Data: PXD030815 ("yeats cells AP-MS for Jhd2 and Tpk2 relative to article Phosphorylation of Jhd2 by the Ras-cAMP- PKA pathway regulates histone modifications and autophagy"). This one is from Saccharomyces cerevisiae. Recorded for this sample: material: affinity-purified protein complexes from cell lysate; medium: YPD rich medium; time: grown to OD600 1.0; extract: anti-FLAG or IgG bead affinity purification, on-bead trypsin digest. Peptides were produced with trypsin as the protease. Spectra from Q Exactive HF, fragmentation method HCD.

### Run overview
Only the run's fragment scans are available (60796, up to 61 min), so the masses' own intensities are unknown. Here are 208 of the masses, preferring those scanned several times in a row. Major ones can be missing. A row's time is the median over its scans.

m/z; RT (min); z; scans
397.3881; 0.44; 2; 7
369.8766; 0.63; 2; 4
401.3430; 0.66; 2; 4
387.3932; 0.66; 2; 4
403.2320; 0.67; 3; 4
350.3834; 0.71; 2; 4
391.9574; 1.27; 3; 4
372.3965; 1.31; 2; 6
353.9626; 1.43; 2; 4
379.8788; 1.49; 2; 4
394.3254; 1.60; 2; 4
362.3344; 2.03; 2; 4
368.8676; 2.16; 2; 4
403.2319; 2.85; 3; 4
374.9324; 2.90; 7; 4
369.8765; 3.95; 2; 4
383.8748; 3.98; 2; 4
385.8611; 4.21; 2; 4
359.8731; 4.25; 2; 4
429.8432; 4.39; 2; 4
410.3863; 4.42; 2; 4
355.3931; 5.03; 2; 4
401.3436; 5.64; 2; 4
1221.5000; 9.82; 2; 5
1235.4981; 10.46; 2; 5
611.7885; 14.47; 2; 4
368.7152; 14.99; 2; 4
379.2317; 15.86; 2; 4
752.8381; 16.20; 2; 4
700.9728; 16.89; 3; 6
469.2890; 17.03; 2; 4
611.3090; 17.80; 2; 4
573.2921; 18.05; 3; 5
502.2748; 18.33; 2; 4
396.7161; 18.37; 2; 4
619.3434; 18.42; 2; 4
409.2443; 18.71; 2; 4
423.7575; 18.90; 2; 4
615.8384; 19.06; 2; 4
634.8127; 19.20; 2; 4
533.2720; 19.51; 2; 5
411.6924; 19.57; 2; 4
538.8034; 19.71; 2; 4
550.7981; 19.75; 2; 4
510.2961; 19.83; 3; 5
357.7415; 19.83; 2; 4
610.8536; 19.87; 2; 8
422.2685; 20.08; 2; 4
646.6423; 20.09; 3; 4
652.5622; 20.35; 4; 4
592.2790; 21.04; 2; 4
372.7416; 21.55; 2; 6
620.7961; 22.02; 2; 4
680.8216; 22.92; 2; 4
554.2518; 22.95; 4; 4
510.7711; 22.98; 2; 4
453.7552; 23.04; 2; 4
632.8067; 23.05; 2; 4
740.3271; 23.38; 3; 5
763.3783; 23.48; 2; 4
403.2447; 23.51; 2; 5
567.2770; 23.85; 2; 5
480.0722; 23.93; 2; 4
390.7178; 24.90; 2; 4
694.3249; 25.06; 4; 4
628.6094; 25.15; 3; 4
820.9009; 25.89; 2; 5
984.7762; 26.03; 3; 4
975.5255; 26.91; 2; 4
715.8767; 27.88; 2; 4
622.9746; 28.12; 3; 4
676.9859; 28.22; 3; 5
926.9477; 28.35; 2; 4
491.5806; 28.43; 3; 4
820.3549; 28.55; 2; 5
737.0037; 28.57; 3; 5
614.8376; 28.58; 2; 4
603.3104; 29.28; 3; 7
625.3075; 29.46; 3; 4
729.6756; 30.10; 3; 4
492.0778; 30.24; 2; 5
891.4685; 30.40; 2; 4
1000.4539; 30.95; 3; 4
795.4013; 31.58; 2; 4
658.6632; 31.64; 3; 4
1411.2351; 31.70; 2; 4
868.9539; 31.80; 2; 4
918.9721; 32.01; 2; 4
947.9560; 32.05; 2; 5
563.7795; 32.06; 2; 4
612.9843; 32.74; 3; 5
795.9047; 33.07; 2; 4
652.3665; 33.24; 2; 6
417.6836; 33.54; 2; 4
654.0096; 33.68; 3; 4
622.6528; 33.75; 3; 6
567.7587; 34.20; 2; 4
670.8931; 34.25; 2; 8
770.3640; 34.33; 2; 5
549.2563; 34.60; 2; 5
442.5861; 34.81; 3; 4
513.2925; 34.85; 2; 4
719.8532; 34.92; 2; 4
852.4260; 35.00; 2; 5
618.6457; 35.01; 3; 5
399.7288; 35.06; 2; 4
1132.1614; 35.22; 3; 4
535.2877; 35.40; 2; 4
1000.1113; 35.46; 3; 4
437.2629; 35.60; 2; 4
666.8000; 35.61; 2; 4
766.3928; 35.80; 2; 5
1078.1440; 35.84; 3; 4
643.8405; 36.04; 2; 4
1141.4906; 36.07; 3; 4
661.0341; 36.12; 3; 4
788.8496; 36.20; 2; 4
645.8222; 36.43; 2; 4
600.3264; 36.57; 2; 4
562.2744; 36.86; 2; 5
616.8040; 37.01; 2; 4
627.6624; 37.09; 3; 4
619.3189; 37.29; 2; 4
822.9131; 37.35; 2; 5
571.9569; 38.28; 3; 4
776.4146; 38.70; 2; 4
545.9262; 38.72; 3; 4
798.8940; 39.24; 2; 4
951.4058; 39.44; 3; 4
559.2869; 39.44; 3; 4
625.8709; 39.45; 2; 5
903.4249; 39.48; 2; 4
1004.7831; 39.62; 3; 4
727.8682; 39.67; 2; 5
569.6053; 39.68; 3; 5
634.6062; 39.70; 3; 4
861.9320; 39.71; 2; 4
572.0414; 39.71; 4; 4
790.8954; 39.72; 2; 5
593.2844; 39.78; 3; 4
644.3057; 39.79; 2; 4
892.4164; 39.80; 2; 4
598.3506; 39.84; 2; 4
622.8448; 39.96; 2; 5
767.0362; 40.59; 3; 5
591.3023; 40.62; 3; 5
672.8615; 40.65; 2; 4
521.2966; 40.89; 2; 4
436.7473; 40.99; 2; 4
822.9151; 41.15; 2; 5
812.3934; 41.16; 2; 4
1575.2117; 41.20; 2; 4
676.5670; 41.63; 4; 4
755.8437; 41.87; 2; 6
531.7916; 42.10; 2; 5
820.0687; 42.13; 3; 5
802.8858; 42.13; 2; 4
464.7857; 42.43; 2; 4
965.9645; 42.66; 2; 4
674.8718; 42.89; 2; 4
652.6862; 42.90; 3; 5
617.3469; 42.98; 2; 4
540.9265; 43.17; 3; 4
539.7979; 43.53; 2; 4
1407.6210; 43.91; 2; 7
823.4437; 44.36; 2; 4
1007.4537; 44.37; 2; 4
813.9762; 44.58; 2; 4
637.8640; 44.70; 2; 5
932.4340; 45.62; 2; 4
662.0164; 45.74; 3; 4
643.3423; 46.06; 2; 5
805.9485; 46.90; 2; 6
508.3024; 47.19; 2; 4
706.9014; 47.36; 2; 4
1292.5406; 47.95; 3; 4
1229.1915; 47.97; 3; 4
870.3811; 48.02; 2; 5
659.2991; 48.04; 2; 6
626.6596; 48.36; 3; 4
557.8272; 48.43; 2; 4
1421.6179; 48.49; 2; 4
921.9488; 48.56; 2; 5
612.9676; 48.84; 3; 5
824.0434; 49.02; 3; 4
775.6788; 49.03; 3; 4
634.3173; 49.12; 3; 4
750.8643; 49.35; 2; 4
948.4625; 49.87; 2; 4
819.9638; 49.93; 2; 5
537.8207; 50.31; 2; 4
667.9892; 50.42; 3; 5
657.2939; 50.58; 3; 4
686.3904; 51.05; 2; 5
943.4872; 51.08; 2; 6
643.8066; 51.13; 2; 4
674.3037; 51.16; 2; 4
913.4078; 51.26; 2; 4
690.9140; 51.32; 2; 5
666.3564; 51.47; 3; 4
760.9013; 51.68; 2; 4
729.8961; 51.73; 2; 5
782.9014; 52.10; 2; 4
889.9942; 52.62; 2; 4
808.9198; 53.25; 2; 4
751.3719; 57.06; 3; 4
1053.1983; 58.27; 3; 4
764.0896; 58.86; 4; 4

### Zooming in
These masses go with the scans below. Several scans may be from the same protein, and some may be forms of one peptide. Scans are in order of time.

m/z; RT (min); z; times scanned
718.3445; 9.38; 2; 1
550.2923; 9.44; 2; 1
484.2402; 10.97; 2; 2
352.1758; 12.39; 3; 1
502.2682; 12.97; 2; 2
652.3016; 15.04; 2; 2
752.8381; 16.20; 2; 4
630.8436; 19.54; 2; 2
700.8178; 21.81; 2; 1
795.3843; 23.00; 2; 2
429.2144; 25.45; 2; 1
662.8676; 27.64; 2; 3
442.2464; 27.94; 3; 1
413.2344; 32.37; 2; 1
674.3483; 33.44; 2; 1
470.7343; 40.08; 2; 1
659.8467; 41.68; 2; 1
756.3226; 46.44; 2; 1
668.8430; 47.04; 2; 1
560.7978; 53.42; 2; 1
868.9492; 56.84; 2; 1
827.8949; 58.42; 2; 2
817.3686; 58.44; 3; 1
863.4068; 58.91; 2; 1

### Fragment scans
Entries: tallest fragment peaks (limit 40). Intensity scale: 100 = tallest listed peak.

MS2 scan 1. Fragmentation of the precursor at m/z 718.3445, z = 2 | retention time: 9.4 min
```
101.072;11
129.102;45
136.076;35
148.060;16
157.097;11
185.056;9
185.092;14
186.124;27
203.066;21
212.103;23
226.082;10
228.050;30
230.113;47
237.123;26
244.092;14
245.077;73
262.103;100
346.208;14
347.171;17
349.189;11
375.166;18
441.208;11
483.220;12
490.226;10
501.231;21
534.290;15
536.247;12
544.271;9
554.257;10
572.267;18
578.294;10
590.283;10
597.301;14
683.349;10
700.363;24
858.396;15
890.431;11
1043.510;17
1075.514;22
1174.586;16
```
Peaks accounted for:
| m/z | ion |
|---|---|
| 101.072 | a2 |
| 129.102 | int. GV-CO |
| 136.076 | Y immonium |
| 148.060 | y1 |
| 157.097 | int. GV |
| 186.124 | int. GK |
| 212.103 | b3-H2O |
| 230.113 | b3 |
| 244.092 | y2-H2O |
| 245.077 | y2-NH3 |
| 262.103 | y2 |
| 349.189 | int. YGK |
| 375.166 | b4-H2O |
| 441.208 | int. PTNQ |
| 578.294 | b6 |
| 597.301 | int. PTNQGV |
| 858.396 | y8 |
| 890.431 | b9 |
| 1043.510 | y10 |
| 1075.514 | b11 |
| 1174.586 | b12 |
What it could be:
  GATYGKPTNQGVNE [near certain, 99%]

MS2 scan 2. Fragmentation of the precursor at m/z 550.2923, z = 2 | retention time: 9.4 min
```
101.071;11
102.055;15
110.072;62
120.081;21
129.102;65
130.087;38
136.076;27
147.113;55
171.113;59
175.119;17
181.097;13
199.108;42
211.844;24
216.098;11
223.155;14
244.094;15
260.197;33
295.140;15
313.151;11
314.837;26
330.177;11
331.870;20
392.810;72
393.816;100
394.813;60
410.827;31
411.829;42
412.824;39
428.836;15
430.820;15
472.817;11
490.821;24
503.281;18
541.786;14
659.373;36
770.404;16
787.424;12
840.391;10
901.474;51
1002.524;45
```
Peaks accounted for:
| m/z | ion |
|---|---|
| 101.071 | Q immonium |
| 102.055 | E immonium |
| 129.102 | y1-H2O |
| 130.087 | y1-NH3 |
| 147.113 | y1 |
| 171.113 | a2 |
| 181.097 | b2-H2O |
| 199.108 | b2 |
| 260.197 | y2 |
| 295.140 | b3-H2O |
| 313.151 | b3 |
| 503.281 | y4 |
| 659.373 | y6 |
| 770.404 | y7-NH3 |
| 787.424 | y7 |
| 840.391 | b8 |
| 901.474 | y8 |
| 1002.524 | y9 |
What it could be:
  PTNQGVNELK [near certain, 99%]

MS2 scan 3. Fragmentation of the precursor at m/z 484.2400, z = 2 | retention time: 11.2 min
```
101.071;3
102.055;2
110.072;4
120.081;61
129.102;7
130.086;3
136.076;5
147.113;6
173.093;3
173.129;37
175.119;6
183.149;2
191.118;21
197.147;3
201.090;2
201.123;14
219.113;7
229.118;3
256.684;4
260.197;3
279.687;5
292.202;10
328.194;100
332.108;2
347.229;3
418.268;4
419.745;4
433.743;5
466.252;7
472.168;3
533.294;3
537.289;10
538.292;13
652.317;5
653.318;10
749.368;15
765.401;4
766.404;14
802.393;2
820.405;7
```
Peaks accounted for:
| m/z | ion |
|---|---|
| 102.055 | E immonium |
| 120.081 | F immonium |
| 129.102 | y1-H2O |
| 130.086 | y1-NH3 |
| 147.113 | y1 |
| 191.118 | a2 |
| 201.123 | y4-NH3^2+ |
| 219.113 | b2 |
| 260.197 | y2 |
| 332.108 | int. SED |
| 347.229 | y3 |
| 418.268 | y4 |
| 533.294 | y5 |
| 749.368 | y7 |
| 802.393 | y8-H2O |
| 820.405 | y8 |
What it could be:
  FASEDASIK [near certain, 99%]

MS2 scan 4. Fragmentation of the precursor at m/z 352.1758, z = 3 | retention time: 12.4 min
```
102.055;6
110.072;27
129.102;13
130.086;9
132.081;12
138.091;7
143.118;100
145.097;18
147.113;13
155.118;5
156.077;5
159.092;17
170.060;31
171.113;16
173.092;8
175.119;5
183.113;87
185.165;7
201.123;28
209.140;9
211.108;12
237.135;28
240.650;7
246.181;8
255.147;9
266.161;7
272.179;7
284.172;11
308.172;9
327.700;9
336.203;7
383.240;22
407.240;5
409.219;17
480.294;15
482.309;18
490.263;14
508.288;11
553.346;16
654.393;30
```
Peaks accounted for:
| m/z | ion |
|---|---|
| 110.072 | H immonium |
| 129.102 | y1-H2O |
| 130.086 | y1-NH3 |
| 147.113 | y1 |
| 159.092 | W immonium |
| 240.650 | y4^2+ |
| 266.161 | y2-H2O |
| 272.179 | a2 |
| 284.172 | y2 |
| 383.240 | y3 |
| 480.294 | y4 |
What it could be:
  WIC(cam)DPVHK [very likely, 85%]

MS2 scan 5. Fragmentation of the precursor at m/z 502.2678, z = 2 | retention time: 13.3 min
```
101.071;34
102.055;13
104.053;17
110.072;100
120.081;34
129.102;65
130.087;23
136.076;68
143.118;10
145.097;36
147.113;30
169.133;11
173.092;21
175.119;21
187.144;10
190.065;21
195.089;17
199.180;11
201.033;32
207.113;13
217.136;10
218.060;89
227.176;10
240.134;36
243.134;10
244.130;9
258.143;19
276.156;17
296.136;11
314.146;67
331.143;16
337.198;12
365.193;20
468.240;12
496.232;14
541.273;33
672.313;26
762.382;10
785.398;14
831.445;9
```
Peaks accounted for:
| m/z | ion |
|---|---|
| 102.055 | E immonium |
| 129.102 | y1-H2O |
| 130.087 | y1-NH3 |
| 145.097 | a2 |
| 147.113 | y1 |
| 173.092 | b2 |
| 831.445 | y7 |
What it could be:
  TAEEIELAK [toss-up, 40%]

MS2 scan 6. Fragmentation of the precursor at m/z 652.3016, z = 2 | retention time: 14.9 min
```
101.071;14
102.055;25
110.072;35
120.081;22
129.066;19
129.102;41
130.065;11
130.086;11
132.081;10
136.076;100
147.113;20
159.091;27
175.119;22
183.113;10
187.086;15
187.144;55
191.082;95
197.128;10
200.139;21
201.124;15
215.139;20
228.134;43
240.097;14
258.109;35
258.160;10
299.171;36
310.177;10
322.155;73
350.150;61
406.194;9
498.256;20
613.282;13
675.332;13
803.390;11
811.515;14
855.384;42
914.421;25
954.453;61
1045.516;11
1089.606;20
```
Peaks accounted for:
| m/z | ion |
|---|---|
| 101.071 | Q immonium |
| 129.102 | y1-H2O |
| 130.086 | y1-NH3 |
| 136.076 | Y immonium |
| 147.113 | y1 |
| 159.091 | W immonium |
| 310.177 | y2 |
| 322.155 | a2 |
| 350.150 | b2 |
| 498.256 | y4 |
| 613.282 | y5 |
| 855.384 | y7 |
| 954.453 | y8 |
What it could be:
  YWVNQDSTYK [near certain, 99%]

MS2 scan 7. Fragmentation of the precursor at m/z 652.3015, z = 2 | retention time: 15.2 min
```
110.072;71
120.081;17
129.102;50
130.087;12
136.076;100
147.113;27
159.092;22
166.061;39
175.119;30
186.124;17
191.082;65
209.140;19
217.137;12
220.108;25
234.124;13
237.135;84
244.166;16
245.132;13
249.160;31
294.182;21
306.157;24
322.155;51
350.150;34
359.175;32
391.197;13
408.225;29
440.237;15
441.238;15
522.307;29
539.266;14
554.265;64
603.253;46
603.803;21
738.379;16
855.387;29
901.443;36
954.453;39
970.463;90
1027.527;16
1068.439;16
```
Same precursor as scan 6 and at about the same time. Recurring here: that scan's b2, y1, y7 and y8.
Peaks accounted for:
| m/z | ion |
|---|---|
| 129.102 | y1-H2O |
| 130.087 | y1-NH3 |
| 136.076 | Y immonium |
| 147.113 | y1 |
| 159.092 | W immonium |
| 322.155 | a2 |
| 350.150 | b2 |
| 855.387 | y7 |
| 954.453 | y8 |
What it could be:
  YWVNQDSTYK [likely, 75%]

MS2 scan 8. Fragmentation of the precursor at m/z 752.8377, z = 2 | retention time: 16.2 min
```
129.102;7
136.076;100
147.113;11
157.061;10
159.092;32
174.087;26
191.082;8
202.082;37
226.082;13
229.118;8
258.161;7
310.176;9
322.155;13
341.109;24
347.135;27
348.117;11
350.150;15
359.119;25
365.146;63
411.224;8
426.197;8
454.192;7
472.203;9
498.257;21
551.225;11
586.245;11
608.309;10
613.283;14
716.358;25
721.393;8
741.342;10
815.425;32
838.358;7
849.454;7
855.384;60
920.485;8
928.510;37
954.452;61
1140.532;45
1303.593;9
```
Relative to scan 6, the neutral mass is about 201.07 Da heavier. Shared peaks include that scan's y1, y2, y4, y5, y7 and y8. Shifted by that mass: that scan's b2 to 551.225 (b4 here).
Peaks accounted for:
| m/z | ion |
|---|---|
| 129.102 | y1-H2O |
| 136.076 | Y immonium |
| 147.113 | y1 |
| 159.092 | W immonium |
| 174.087 | a2 |
| 202.082 | b2 |
| 310.176 | y2 |
| 322.155 | int. YW-CO |
| 347.135 | b3-H2O |
| 348.117 | b3-NH3 |
| 350.150 | int. YW |
| 365.146 | b3 |
| 411.224 | y3 |
| 498.257 | y4 |
| 551.225 | b4 |
| 613.283 | y5 |
| 741.342 | y6 |
| 838.358 | y7-NH3 |
| 855.384 | y7 |
| 954.452 | y8 |
| 1140.532 | y9 |
| 1303.593 | y10 |
What it could be:
  NSYWVNQDSTYK [near certain, 99%]

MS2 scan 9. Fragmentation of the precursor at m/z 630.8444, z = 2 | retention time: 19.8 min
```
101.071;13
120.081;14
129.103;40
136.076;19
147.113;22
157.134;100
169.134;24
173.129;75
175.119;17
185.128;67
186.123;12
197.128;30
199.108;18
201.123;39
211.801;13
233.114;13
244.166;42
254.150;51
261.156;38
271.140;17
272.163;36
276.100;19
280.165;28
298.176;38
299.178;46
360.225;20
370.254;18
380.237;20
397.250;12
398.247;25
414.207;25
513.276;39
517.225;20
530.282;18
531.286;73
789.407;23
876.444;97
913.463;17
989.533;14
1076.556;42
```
Peaks accounted for:
| m/z | ion |
|---|---|
| 129.103 | y1-H2O |
| 147.113 | y1 |
| 157.134 | a2 |
| 173.129 | int. LS-CO |
| 185.128 | b2 |
| 201.123 | int. LS |
| 244.166 | a3 |
| 254.150 | b3-H2O |
| 261.156 | y2 |
| 272.163 | b3 |
| 360.225 | y3 |
| 789.407 | y7 |
| 876.444 | y8 |
| 989.533 | y9 |
| 1076.556 | y10 |
What it could be:
  ALSISSDNLVNK [near certain, 99%]

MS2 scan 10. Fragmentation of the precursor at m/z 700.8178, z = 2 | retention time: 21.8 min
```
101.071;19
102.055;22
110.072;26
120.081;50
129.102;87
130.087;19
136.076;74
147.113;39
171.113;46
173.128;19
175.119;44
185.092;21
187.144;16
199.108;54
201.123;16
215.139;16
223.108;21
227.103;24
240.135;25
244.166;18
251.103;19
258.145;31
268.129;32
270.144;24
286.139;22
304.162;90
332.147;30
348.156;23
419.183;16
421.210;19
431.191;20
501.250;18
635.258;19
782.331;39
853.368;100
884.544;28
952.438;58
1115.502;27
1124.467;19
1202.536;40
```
Peaks accounted for:
| m/z | ion |
|---|---|
| 102.055 | E immonium |
| 120.081 | F immonium |
| 136.076 | Y immonium |
| 171.113 | a2 |
| 175.119 | y1 |
| 185.092 | int. PS |
| 199.108 | b2 |
| 223.108 | int. SY-CO |
| 251.103 | int. SY |
| 258.145 | a3 |
| 268.129 | b3-H2O |
| 286.139 | b3 |
| 304.162 | y2 |
| 348.156 | int. PSY |
| 421.210 | int. SYVA |
| 431.191 | b4-H2O |
| 635.258 | y5 |
| 782.331 | y6 |
| 853.368 | y7 |
| 952.438 | y8 |
| 1115.502 | y9 |
| 1202.536 | y10 |
What it could be:
  TPSYVAFTDDER [near certain, 99%]

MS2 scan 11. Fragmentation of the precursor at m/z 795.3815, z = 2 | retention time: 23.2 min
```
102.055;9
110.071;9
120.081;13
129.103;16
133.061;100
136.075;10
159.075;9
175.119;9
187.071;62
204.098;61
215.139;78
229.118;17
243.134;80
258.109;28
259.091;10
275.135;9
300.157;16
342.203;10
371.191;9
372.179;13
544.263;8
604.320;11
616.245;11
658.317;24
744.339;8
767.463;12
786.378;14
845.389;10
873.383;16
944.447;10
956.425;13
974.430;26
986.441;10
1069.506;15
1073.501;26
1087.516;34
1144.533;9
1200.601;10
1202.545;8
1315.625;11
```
Peaks accounted for:
| m/z | ion |
|---|---|
| 102.055 | E immonium |
| 133.061 | y1 |
| 187.071 | y2-NH3 |
| 204.098 | y2 |
| 215.139 | a2 |
| 229.118 | int. LD |
| 243.134 | b2 |
| 258.109 | y3-NH3 |
| 259.091 | int. EE |
| 275.135 | y3 |
| 300.157 | int. LDA |
| 342.203 | int. LLD |
| 371.191 | int. LDAA |
| 372.179 | b3 |
| 544.263 | b9^2+ |
| 616.245 | b5 |
| 658.317 | b11^2+ |
| 744.339 | b6 |
| 786.378 | parent-H2O^2+ |
| 845.389 | a7 |
| 873.383 | b7 |
| 956.425 | b8-H2O |
| 974.430 | b8 |
| 1069.506 | b9-H2O |
| 1087.516 | b9 |
| 1200.601 | b10 |
| 1315.625 | b11 |
What it could be:
  LEEEDKETLLDAAN [near certain, 99%]

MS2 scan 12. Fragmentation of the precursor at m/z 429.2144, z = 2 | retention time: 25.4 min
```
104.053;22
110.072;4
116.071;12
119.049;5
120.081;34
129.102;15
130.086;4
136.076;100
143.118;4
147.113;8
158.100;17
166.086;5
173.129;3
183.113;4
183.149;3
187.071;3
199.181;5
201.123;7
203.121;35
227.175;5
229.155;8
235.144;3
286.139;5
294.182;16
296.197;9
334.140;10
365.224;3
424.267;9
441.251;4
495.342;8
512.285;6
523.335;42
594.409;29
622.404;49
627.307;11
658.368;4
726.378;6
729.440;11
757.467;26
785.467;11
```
Peaks accounted for:
| m/z | ion |
|---|---|
| 104.053 | M immonium |
| 120.081 | F immonium |
| 129.102 | y1-H2O |
| 130.086 | y1-NH3 |
| 147.113 | y1 |
| 203.121 | a2 |
| 286.139 | int. VDA |
| 294.182 | y2 |
| 334.140 | int. DAF |
| 441.251 | y3 |
| 512.285 | y4 |
| 627.307 | y5 |
| 726.378 | y6 |
What it could be:
  MVDAFFK [very likely, 95%]

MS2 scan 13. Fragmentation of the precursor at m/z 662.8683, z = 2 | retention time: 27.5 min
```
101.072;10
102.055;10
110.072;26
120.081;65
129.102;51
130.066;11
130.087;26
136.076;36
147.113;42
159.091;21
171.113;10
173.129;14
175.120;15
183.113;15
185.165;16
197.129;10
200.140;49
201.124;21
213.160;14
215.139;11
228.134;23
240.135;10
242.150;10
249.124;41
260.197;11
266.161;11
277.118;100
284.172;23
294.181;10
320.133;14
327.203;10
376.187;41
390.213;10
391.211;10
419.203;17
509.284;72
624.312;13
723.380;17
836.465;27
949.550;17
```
Peaks accounted for:
| m/z | ion |
|---|---|
| 101.072 | Q immonium |
| 102.055 | E immonium |
| 110.072 | H immonium |
| 120.081 | F immonium |
| 129.102 | y1-H2O |
| 130.087 | y1-NH3 |
| 147.113 | y1 |
| 185.165 | int. VI-CO |
| 213.160 | int. VI |
| 249.124 | a2 |
| 266.161 | y2-H2O |
| 277.118 | b2 |
| 284.172 | y2 |
| 376.187 | b3 |
| 509.284 | y4 |
| 624.312 | y5 |
| 723.380 | y6 |
| 836.465 | y7 |
| 949.550 | y8 |
What it could be:
  FEVILVDPQHK [near certain, 99%]

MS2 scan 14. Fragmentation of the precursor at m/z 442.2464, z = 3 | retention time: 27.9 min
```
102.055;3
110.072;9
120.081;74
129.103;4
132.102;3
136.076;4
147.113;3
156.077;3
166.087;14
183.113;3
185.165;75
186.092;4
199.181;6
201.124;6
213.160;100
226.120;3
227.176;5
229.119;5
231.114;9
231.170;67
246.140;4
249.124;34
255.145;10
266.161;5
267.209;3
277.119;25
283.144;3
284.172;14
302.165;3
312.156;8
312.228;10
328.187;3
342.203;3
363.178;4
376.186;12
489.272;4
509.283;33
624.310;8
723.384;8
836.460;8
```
Same neutral mass as scan 13, in a different charge state and at about the same time. Recurring here: that scan's b2, b3, y1, y2, y4, y5, y6 and y7.
Peaks accounted for:
| m/z | ion |
|---|---|
| 102.055 | E immonium |
| 110.072 | H immonium |
| 120.081 | F immonium |
| 129.103 | y1-H2O |
| 147.113 | y1 |
| 185.165 | int. VI-CO |
| 199.181 | int. IL-CO |
| 201.124 | int. EV-CO |
| 213.160 | int. VI |
| 226.120 | int. PQ |
| 227.176 | int. IL |
| 229.119 | int. EV |
| 249.124 | a2 |
| 255.145 | y4^2+ |
| 266.161 | y2-H2O |
| 277.119 | b2 |
| 284.172 | y2 |
| 312.156 | int. VDP |
| 328.187 | int. LVD |
| 342.203 | int. EVI |
| 363.178 | int. PQH |
| 376.186 | b3 |
| 489.272 | b4 |
| 509.283 | y4 |
| 624.310 | y5 |
| 723.384 | y6 |
| 836.460 | y7 |
What it could be:
  FEVILVDPQHK [near certain, 99%]

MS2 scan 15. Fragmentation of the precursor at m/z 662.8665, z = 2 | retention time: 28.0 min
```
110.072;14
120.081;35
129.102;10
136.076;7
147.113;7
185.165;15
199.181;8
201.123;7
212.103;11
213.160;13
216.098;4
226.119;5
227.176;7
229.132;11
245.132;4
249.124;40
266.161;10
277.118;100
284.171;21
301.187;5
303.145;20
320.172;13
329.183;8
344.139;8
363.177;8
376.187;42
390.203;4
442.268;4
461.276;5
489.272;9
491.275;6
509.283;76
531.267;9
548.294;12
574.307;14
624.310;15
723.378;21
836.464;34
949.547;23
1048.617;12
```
The same neutral mass as scan 14, at another charge and at about the same time. The peaks in common include scan 14's b3, b4, y1, y2, y4, y5, y6 and y7.
Peaks accounted for:
| m/z | ion |
|---|---|
| 110.072 | H immonium |
| 120.081 | F immonium |
| 129.102 | y1-H2O |
| 147.113 | y1 |
| 185.165 | int. VI-CO |
| 199.181 | int. IL-CO |
| 213.160 | int. VI |
| 226.119 | int. PQ |
| 227.176 | int. IL |
| 249.124 | a2 |
| 266.161 | y2-H2O |
| 277.118 | b2 |
| 284.171 | y2 |
| 363.177 | int. PQH |
| 376.187 | b3 |
| 461.276 | a4 |
| 489.272 | b4 |
| 491.275 | y4-H2O |
| 509.283 | y4 |
| 624.310 | y5 |
| 723.378 | y6 |
| 836.464 | y7 |
| 949.547 | y8 |
| 1048.617 | y9 |
What it could be:
  FEVILVDPQHK [near certain, 99%]

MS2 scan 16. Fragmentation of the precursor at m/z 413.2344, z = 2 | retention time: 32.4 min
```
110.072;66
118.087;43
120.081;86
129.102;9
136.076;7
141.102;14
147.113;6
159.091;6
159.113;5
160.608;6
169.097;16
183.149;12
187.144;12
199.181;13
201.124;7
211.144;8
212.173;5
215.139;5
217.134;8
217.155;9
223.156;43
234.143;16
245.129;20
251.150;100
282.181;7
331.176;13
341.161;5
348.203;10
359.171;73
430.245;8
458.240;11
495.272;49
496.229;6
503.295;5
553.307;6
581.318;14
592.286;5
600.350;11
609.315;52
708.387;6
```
Peaks accounted for:
| m/z | ion |
|---|---|
| 110.072 | H immonium |
| 118.087 | y1 |
| 120.081 | F immonium |
| 183.149 | int. LP-CO |
| 211.144 | int. LP |
| 217.134 | int. PF-CO |
| 217.155 | y2 |
| 223.156 | a2 |
| 245.129 | int. PF |
| 251.150 | b2 |
| 348.203 | b3 |
| 359.171 | int. PFN |
| 458.240 | int. PFNV |
| 495.272 | b4 |
| 581.318 | a5 |
| 592.286 | b5-NH3 |
| 609.315 | b5 |
| 708.387 | b6 |
What it could be:
  HLPFNVV [very likely, 95%]

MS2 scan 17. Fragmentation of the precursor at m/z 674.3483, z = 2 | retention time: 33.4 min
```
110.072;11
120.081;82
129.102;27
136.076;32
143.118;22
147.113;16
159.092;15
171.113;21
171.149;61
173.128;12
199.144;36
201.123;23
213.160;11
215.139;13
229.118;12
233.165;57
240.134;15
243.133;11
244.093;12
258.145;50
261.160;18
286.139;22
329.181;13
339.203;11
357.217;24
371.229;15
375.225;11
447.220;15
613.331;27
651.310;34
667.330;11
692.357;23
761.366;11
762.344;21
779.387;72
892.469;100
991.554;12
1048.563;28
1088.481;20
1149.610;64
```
Peaks accounted for:
| m/z | ion |
|---|---|
| 120.081 | F immonium |
| 129.102 | y1-H2O |
| 143.118 | a2 |
| 147.113 | y1 |
| 171.113 | b2 |
| 244.093 | int. ADG |
| 258.145 | a3 |
| 286.139 | b3 |
| 447.220 | y4 |
| 651.310 | y6 |
| 762.344 | y7-NH3 |
What it could be:
  VADGLLQGFGNEK [very likely, 95%]

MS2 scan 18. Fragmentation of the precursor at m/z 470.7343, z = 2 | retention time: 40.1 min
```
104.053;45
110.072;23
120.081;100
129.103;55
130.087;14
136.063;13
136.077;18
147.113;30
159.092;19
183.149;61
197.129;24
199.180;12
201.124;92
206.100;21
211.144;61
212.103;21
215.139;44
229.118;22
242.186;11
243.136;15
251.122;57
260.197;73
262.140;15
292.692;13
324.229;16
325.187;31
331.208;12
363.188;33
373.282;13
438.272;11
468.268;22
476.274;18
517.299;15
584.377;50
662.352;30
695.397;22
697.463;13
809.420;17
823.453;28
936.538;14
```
Peaks accounted for:
| m/z | ion |
|---|---|
| 104.053 | M immonium |
| 120.081 | F immonium |
| 129.103 | y1-H2O |
| 130.087 | y1-NH3 |
| 147.113 | y1 |
| 159.092 | W immonium |
| 251.122 | a2 |
| 262.140 | y2 |
| 363.188 | y3 |
| 476.274 | y4 |
| 662.352 | y5 |
| 809.420 | y6 |
What it could be:
  MFWLTDK [near certain, 99%]

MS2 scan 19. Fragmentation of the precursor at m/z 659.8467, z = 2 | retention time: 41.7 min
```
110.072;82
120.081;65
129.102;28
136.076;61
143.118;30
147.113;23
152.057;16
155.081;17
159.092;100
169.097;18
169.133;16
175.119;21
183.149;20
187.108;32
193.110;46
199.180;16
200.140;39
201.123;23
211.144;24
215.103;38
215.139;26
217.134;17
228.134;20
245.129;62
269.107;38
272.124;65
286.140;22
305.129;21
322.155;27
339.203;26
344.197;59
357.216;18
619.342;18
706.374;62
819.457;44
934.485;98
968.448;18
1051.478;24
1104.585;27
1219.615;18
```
Peaks accounted for:
| m/z | ion |
|---|---|
| 175.119 | y1 |
| 187.108 | a2 |
| 215.103 | b2 |
| 272.124 | b3 |
| 286.140 | int. DGI |
| 619.342 | y5 |
| 706.374 | y6 |
| 819.457 | y7 |
| 934.485 | y8 |
| 1104.585 | y10 |
| 1219.615 | y11 |
What it could be:
  VDGIDLSETLTR [near certain, 99%]

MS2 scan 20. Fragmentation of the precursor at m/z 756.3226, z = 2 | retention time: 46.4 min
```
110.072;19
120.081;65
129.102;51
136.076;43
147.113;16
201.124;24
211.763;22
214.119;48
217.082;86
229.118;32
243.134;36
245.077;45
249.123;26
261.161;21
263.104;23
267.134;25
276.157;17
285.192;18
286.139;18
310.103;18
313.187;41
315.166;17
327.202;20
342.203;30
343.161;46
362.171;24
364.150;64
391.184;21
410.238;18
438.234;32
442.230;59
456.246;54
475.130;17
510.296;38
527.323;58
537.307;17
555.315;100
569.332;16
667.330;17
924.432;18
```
Peaks accounted for:
| m/z | ion |
|---|---|
| 129.102 | y1-H2O |
| 136.076 | Y immonium |
| 147.113 | y1 |
| 217.082 | a2 |
| 245.077 | b2 |
| 276.157 | y2 |
| 391.184 | y3 |
| 475.130 | b4 |
| 667.330 | y5 |
| 924.432 | y7 |
What it could be:
  DEDDLEQYLDEK [near certain, 99%]

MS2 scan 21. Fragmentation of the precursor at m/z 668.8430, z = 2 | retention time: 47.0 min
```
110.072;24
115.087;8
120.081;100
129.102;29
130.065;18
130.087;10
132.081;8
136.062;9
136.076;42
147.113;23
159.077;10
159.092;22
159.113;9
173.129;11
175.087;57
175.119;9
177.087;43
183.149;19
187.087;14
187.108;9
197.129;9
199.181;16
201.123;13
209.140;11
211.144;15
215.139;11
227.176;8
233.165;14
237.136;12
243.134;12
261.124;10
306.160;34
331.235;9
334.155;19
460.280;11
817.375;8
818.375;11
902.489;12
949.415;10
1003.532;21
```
Peaks accounted for:
| m/z | ion |
|---|---|
| 120.081 | F immonium |
| 129.102 | y1-H2O |
| 130.087 | y1-NH3 |
| 147.113 | y1 |
| 159.092 | W immonium |
| 201.123 | y2-NH3 |
| 306.160 | a2 |
| 331.235 | y3 |
| 334.155 | b2 |
| 460.280 | y4 |
| 902.489 | y8 |
| 1003.532 | y9 |
What it could be:
  FWTAEEIELAK [near certain, 99%]

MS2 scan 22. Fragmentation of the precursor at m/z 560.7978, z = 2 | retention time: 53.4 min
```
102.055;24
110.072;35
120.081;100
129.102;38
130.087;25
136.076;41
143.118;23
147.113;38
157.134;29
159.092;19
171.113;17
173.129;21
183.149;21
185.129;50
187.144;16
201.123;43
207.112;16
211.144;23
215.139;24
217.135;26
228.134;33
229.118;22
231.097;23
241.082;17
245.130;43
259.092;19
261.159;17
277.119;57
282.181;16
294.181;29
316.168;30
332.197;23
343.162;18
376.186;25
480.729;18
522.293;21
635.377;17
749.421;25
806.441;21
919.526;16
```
Peaks accounted for:
| m/z | ion |
|---|---|
| 102.055 | a1 |
| 120.081 | F immonium |
| 129.102 | y1-H2O |
| 130.087 | y1-NH3 |
| 147.113 | y1 |
| 231.097 | a2 |
| 241.082 | b2-H2O |
| 259.092 | b2 |
| 294.181 | y2 |
| 343.162 | int. NLD |
| 376.186 | int. DLF |
| 522.293 | y4 |
| 635.377 | y5 |
| 749.421 | y6 |
What it could be:
  EELNLDLFK [near certain, 99%]

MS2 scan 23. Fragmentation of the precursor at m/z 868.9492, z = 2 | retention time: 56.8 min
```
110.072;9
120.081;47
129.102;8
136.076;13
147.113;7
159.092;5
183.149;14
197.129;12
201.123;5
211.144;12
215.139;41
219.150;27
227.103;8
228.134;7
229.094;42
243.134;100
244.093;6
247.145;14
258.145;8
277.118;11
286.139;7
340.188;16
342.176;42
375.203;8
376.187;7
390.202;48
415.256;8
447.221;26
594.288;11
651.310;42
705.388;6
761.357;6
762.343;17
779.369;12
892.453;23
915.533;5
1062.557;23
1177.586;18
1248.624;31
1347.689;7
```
Relative to scan 17, the neutral mass is about 389.20 Da heavier. The peaks in common include that scan's y1, y4 and y6.
Peaks accounted for:
| m/z | ion |
|---|---|
| 120.081 | F immonium |
| 129.102 | y1-H2O |
| 147.113 | y1 |
| 215.139 | a2 |
| 219.150 | int. FV-CO |
| 243.134 | b2 |
| 244.093 | int. NE |
| 247.145 | int. FV |
| 258.145 | y2-H2O |
| 277.118 | int. EF |
| 286.139 | int. VAD |
| 376.187 | int. EFV |
| 390.202 | b3 |
| 447.221 | y4 |
| 594.288 | y5 |
| 651.310 | y6 |
| 761.357 | y7-H2O |
| 762.343 | y7-NH3 |
| 779.369 | y7 |
| 892.453 | y8 |
| 1062.557 | y10 |
| 1177.586 | y11 |
| 1248.624 | y12 |
| 1347.689 | b13 |
What it could be:
  IEFVADGLLQGFGNEK [near certain, 99%]

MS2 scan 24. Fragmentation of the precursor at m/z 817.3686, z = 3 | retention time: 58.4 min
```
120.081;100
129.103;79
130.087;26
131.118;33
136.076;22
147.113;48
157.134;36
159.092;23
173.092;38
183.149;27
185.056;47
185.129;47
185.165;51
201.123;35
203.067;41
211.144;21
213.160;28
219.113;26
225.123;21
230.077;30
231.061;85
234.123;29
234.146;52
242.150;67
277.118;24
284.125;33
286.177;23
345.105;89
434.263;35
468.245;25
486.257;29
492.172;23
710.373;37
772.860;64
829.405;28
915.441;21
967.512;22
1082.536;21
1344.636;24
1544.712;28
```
Peaks accounted for:
| m/z | ion |
|---|---|
| 120.081 | F immonium |
| 129.103 | y1-H2O |
| 130.087 | y1-NH3 |
| 147.113 | y1 |
| 157.134 | int. AI-CO |
| 173.092 | int. TA |
| 185.129 | int. AI |
| 201.123 | int. SL |
| 203.067 | a2 |
| 230.077 | int. DN |
| 231.061 | b2 |
| 234.146 | y2 |
| 277.118 | int. FE |
| 286.177 | int. TAI |
| 345.105 | b3 |
| 434.263 | y4 |
| 492.172 | b4 |
| 710.373 | y6 |
| 772.860 | y13^2+ |
| 829.405 | y14^2+ |
| 915.441 | y16^2+ |
| 967.512 | y8 |
| 1082.536 | y9 |
| 1344.636 | y11 |
| 1544.712 | y13 |
What it could be:
  DDNFETAIAEDFDEKFESLSK [near certain, 99%]

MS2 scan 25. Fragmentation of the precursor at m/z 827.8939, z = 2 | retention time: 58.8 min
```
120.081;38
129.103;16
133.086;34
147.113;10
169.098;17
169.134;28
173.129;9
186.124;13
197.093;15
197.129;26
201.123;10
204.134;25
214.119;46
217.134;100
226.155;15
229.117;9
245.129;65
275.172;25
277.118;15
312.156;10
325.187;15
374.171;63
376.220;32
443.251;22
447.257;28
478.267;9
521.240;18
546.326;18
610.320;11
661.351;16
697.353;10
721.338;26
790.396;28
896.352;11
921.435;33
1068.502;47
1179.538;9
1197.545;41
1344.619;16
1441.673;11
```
Peaks accounted for:
| m/z | ion |
|---|---|
| 120.081 | F immonium |
| 129.103 | y1-H2O |
| 147.113 | y1 |
| 186.124 | a2 |
| 197.093 | b2-NH3 |
| 204.134 | y2 |
| 214.119 | b2 |
| 217.134 | int. PF-CO |
| 245.129 | int. PF |
| 275.172 | y3 |
| 277.118 | int. FE |
| 374.171 | int. PFE |
| 376.220 | y4 |
| 447.257 | y5 |
| 521.240 | int. PFEF |
| 546.326 | y6 |
| 661.351 | y7 |
| 721.338 | y13^2+ |
| 790.396 | y8 |
| 921.435 | y9 |
| 1068.502 | y10 |
| 1179.538 | y11-H2O |
| 1197.545 | y11 |
| 1344.619 | y12 |
| 1441.673 | y13 |
What it could be:
  VNPFEFMEDVATAGK [near certain, 99%]

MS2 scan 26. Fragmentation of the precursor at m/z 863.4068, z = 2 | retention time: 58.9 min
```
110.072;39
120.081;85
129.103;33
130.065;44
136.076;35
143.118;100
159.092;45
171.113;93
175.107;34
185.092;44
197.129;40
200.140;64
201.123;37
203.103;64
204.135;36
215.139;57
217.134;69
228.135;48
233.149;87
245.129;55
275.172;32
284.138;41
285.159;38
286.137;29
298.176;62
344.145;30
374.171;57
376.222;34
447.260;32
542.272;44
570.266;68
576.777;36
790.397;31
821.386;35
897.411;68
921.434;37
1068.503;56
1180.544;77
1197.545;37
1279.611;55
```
Relative to scan 25, this peptide measures about 71.03 Da heavier. Recurring here: scan 25's y2, y3, y4, y5, y8, y9, y10 and y11.
Peaks accounted for:
| m/z | ion |
|---|---|
| 120.081 | F immonium |
| 129.103 | y1-H2O |
| 143.118 | a2 |
| 171.113 | b2 |
| 204.135 | y2 |
| 275.172 | y3 |
| 285.159 | b3 |
| 286.137 | int. DVA |
| 344.145 | int. EDV |
| 374.171 | int. PFE |
| 376.222 | y4 |
| 447.260 | y5 |
| 790.397 | y8 |
| 921.434 | y9 |
| 1068.503 | y10 |
| 1197.545 | y11 |
What it could be:
  AVNPFEFMEDVATAGK [very likely, 90%]

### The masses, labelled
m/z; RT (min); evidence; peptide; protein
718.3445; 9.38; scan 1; GATYGKPTNQGVNE; RPL15A (or a close relative)
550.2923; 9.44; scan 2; PTNQGVNELK; RPL15A (or a close relative)
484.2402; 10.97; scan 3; FASEDASIK; KAR2
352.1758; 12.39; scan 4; WIC(cam)DPVHK; RPL15A
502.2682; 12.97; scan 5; TAEEIELAK (only a guess); RNR4, if the peptide is right
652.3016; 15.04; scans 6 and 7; YWVNQDSTYK; RPL15A (or a close relative)
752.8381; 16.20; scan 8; NSYWVNQDSTYK; RPL15A (or a close relative)
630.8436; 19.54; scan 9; ALSISSDNLVNK; RNR4
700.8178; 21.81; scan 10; TPSYVAFTDDER; KAR2
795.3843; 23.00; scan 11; LEEEDKETLLDAAN; KAR2
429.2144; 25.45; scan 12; MVDAFFK; RNR4
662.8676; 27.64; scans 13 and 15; FEVILVDPQHK; RPL15A (or a close relative)
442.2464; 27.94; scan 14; FEVILVDPQHK; RPL15A (or a close relative)
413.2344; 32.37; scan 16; HLPFNVV; KAR2
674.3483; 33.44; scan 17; VADGLLQGFGNEK; RNR4
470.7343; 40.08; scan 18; MFWLTDK; RNR4
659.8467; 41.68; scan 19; VDGIDLSETLTR; KAR2
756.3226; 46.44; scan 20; DEDDLEQYLDEK; SPN1
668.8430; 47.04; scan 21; FWTAEEIELAK; RNR4
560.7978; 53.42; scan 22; EELNLDLFK; KAR2
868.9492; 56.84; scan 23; IEFVADGLLQGFGNEK; RNR4
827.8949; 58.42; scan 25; VNPFEFMEDVATAGK; RNR4
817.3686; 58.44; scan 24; DDNFETAIAEDFDEKFESLSK; KAR2
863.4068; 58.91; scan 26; AVNPFEFMEDVATAGK; RNR4

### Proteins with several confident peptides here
- Scans 1, 2, 4, 6, 8, 13, 14 and 15: 6 peptides of Large ribosomal subunit protein eL15A (RPL15A, P05748). These scans cover residues 78-93, 117-128, 130-140 and 150-157 of its 204 residues. 5 of the peptides could also come from a close relative. Scan 7 may belong here too.
- Scans 3, 10, 11, 16, 19, 22 and 24: 7 peptides of Endoplasmic reticulum chaperone BiP (KAR2, P16474). These scans cover residues 84-95, 135-141, 333-344, 348-356, 568-576, 604-617 and 624-644 of its 682 residues.
- Scans 9, 12, 17, 18, 21, 23, 25 and 26: 8 peptides of Ribonucleoside-diphosphate reductase small chain 2 (RNR4, P49723). These scans cover residues 56-66, 87-98, 134-140, 197-203, 278-293 and 297-312 of its 345 residues. Scan 5 may belong here too.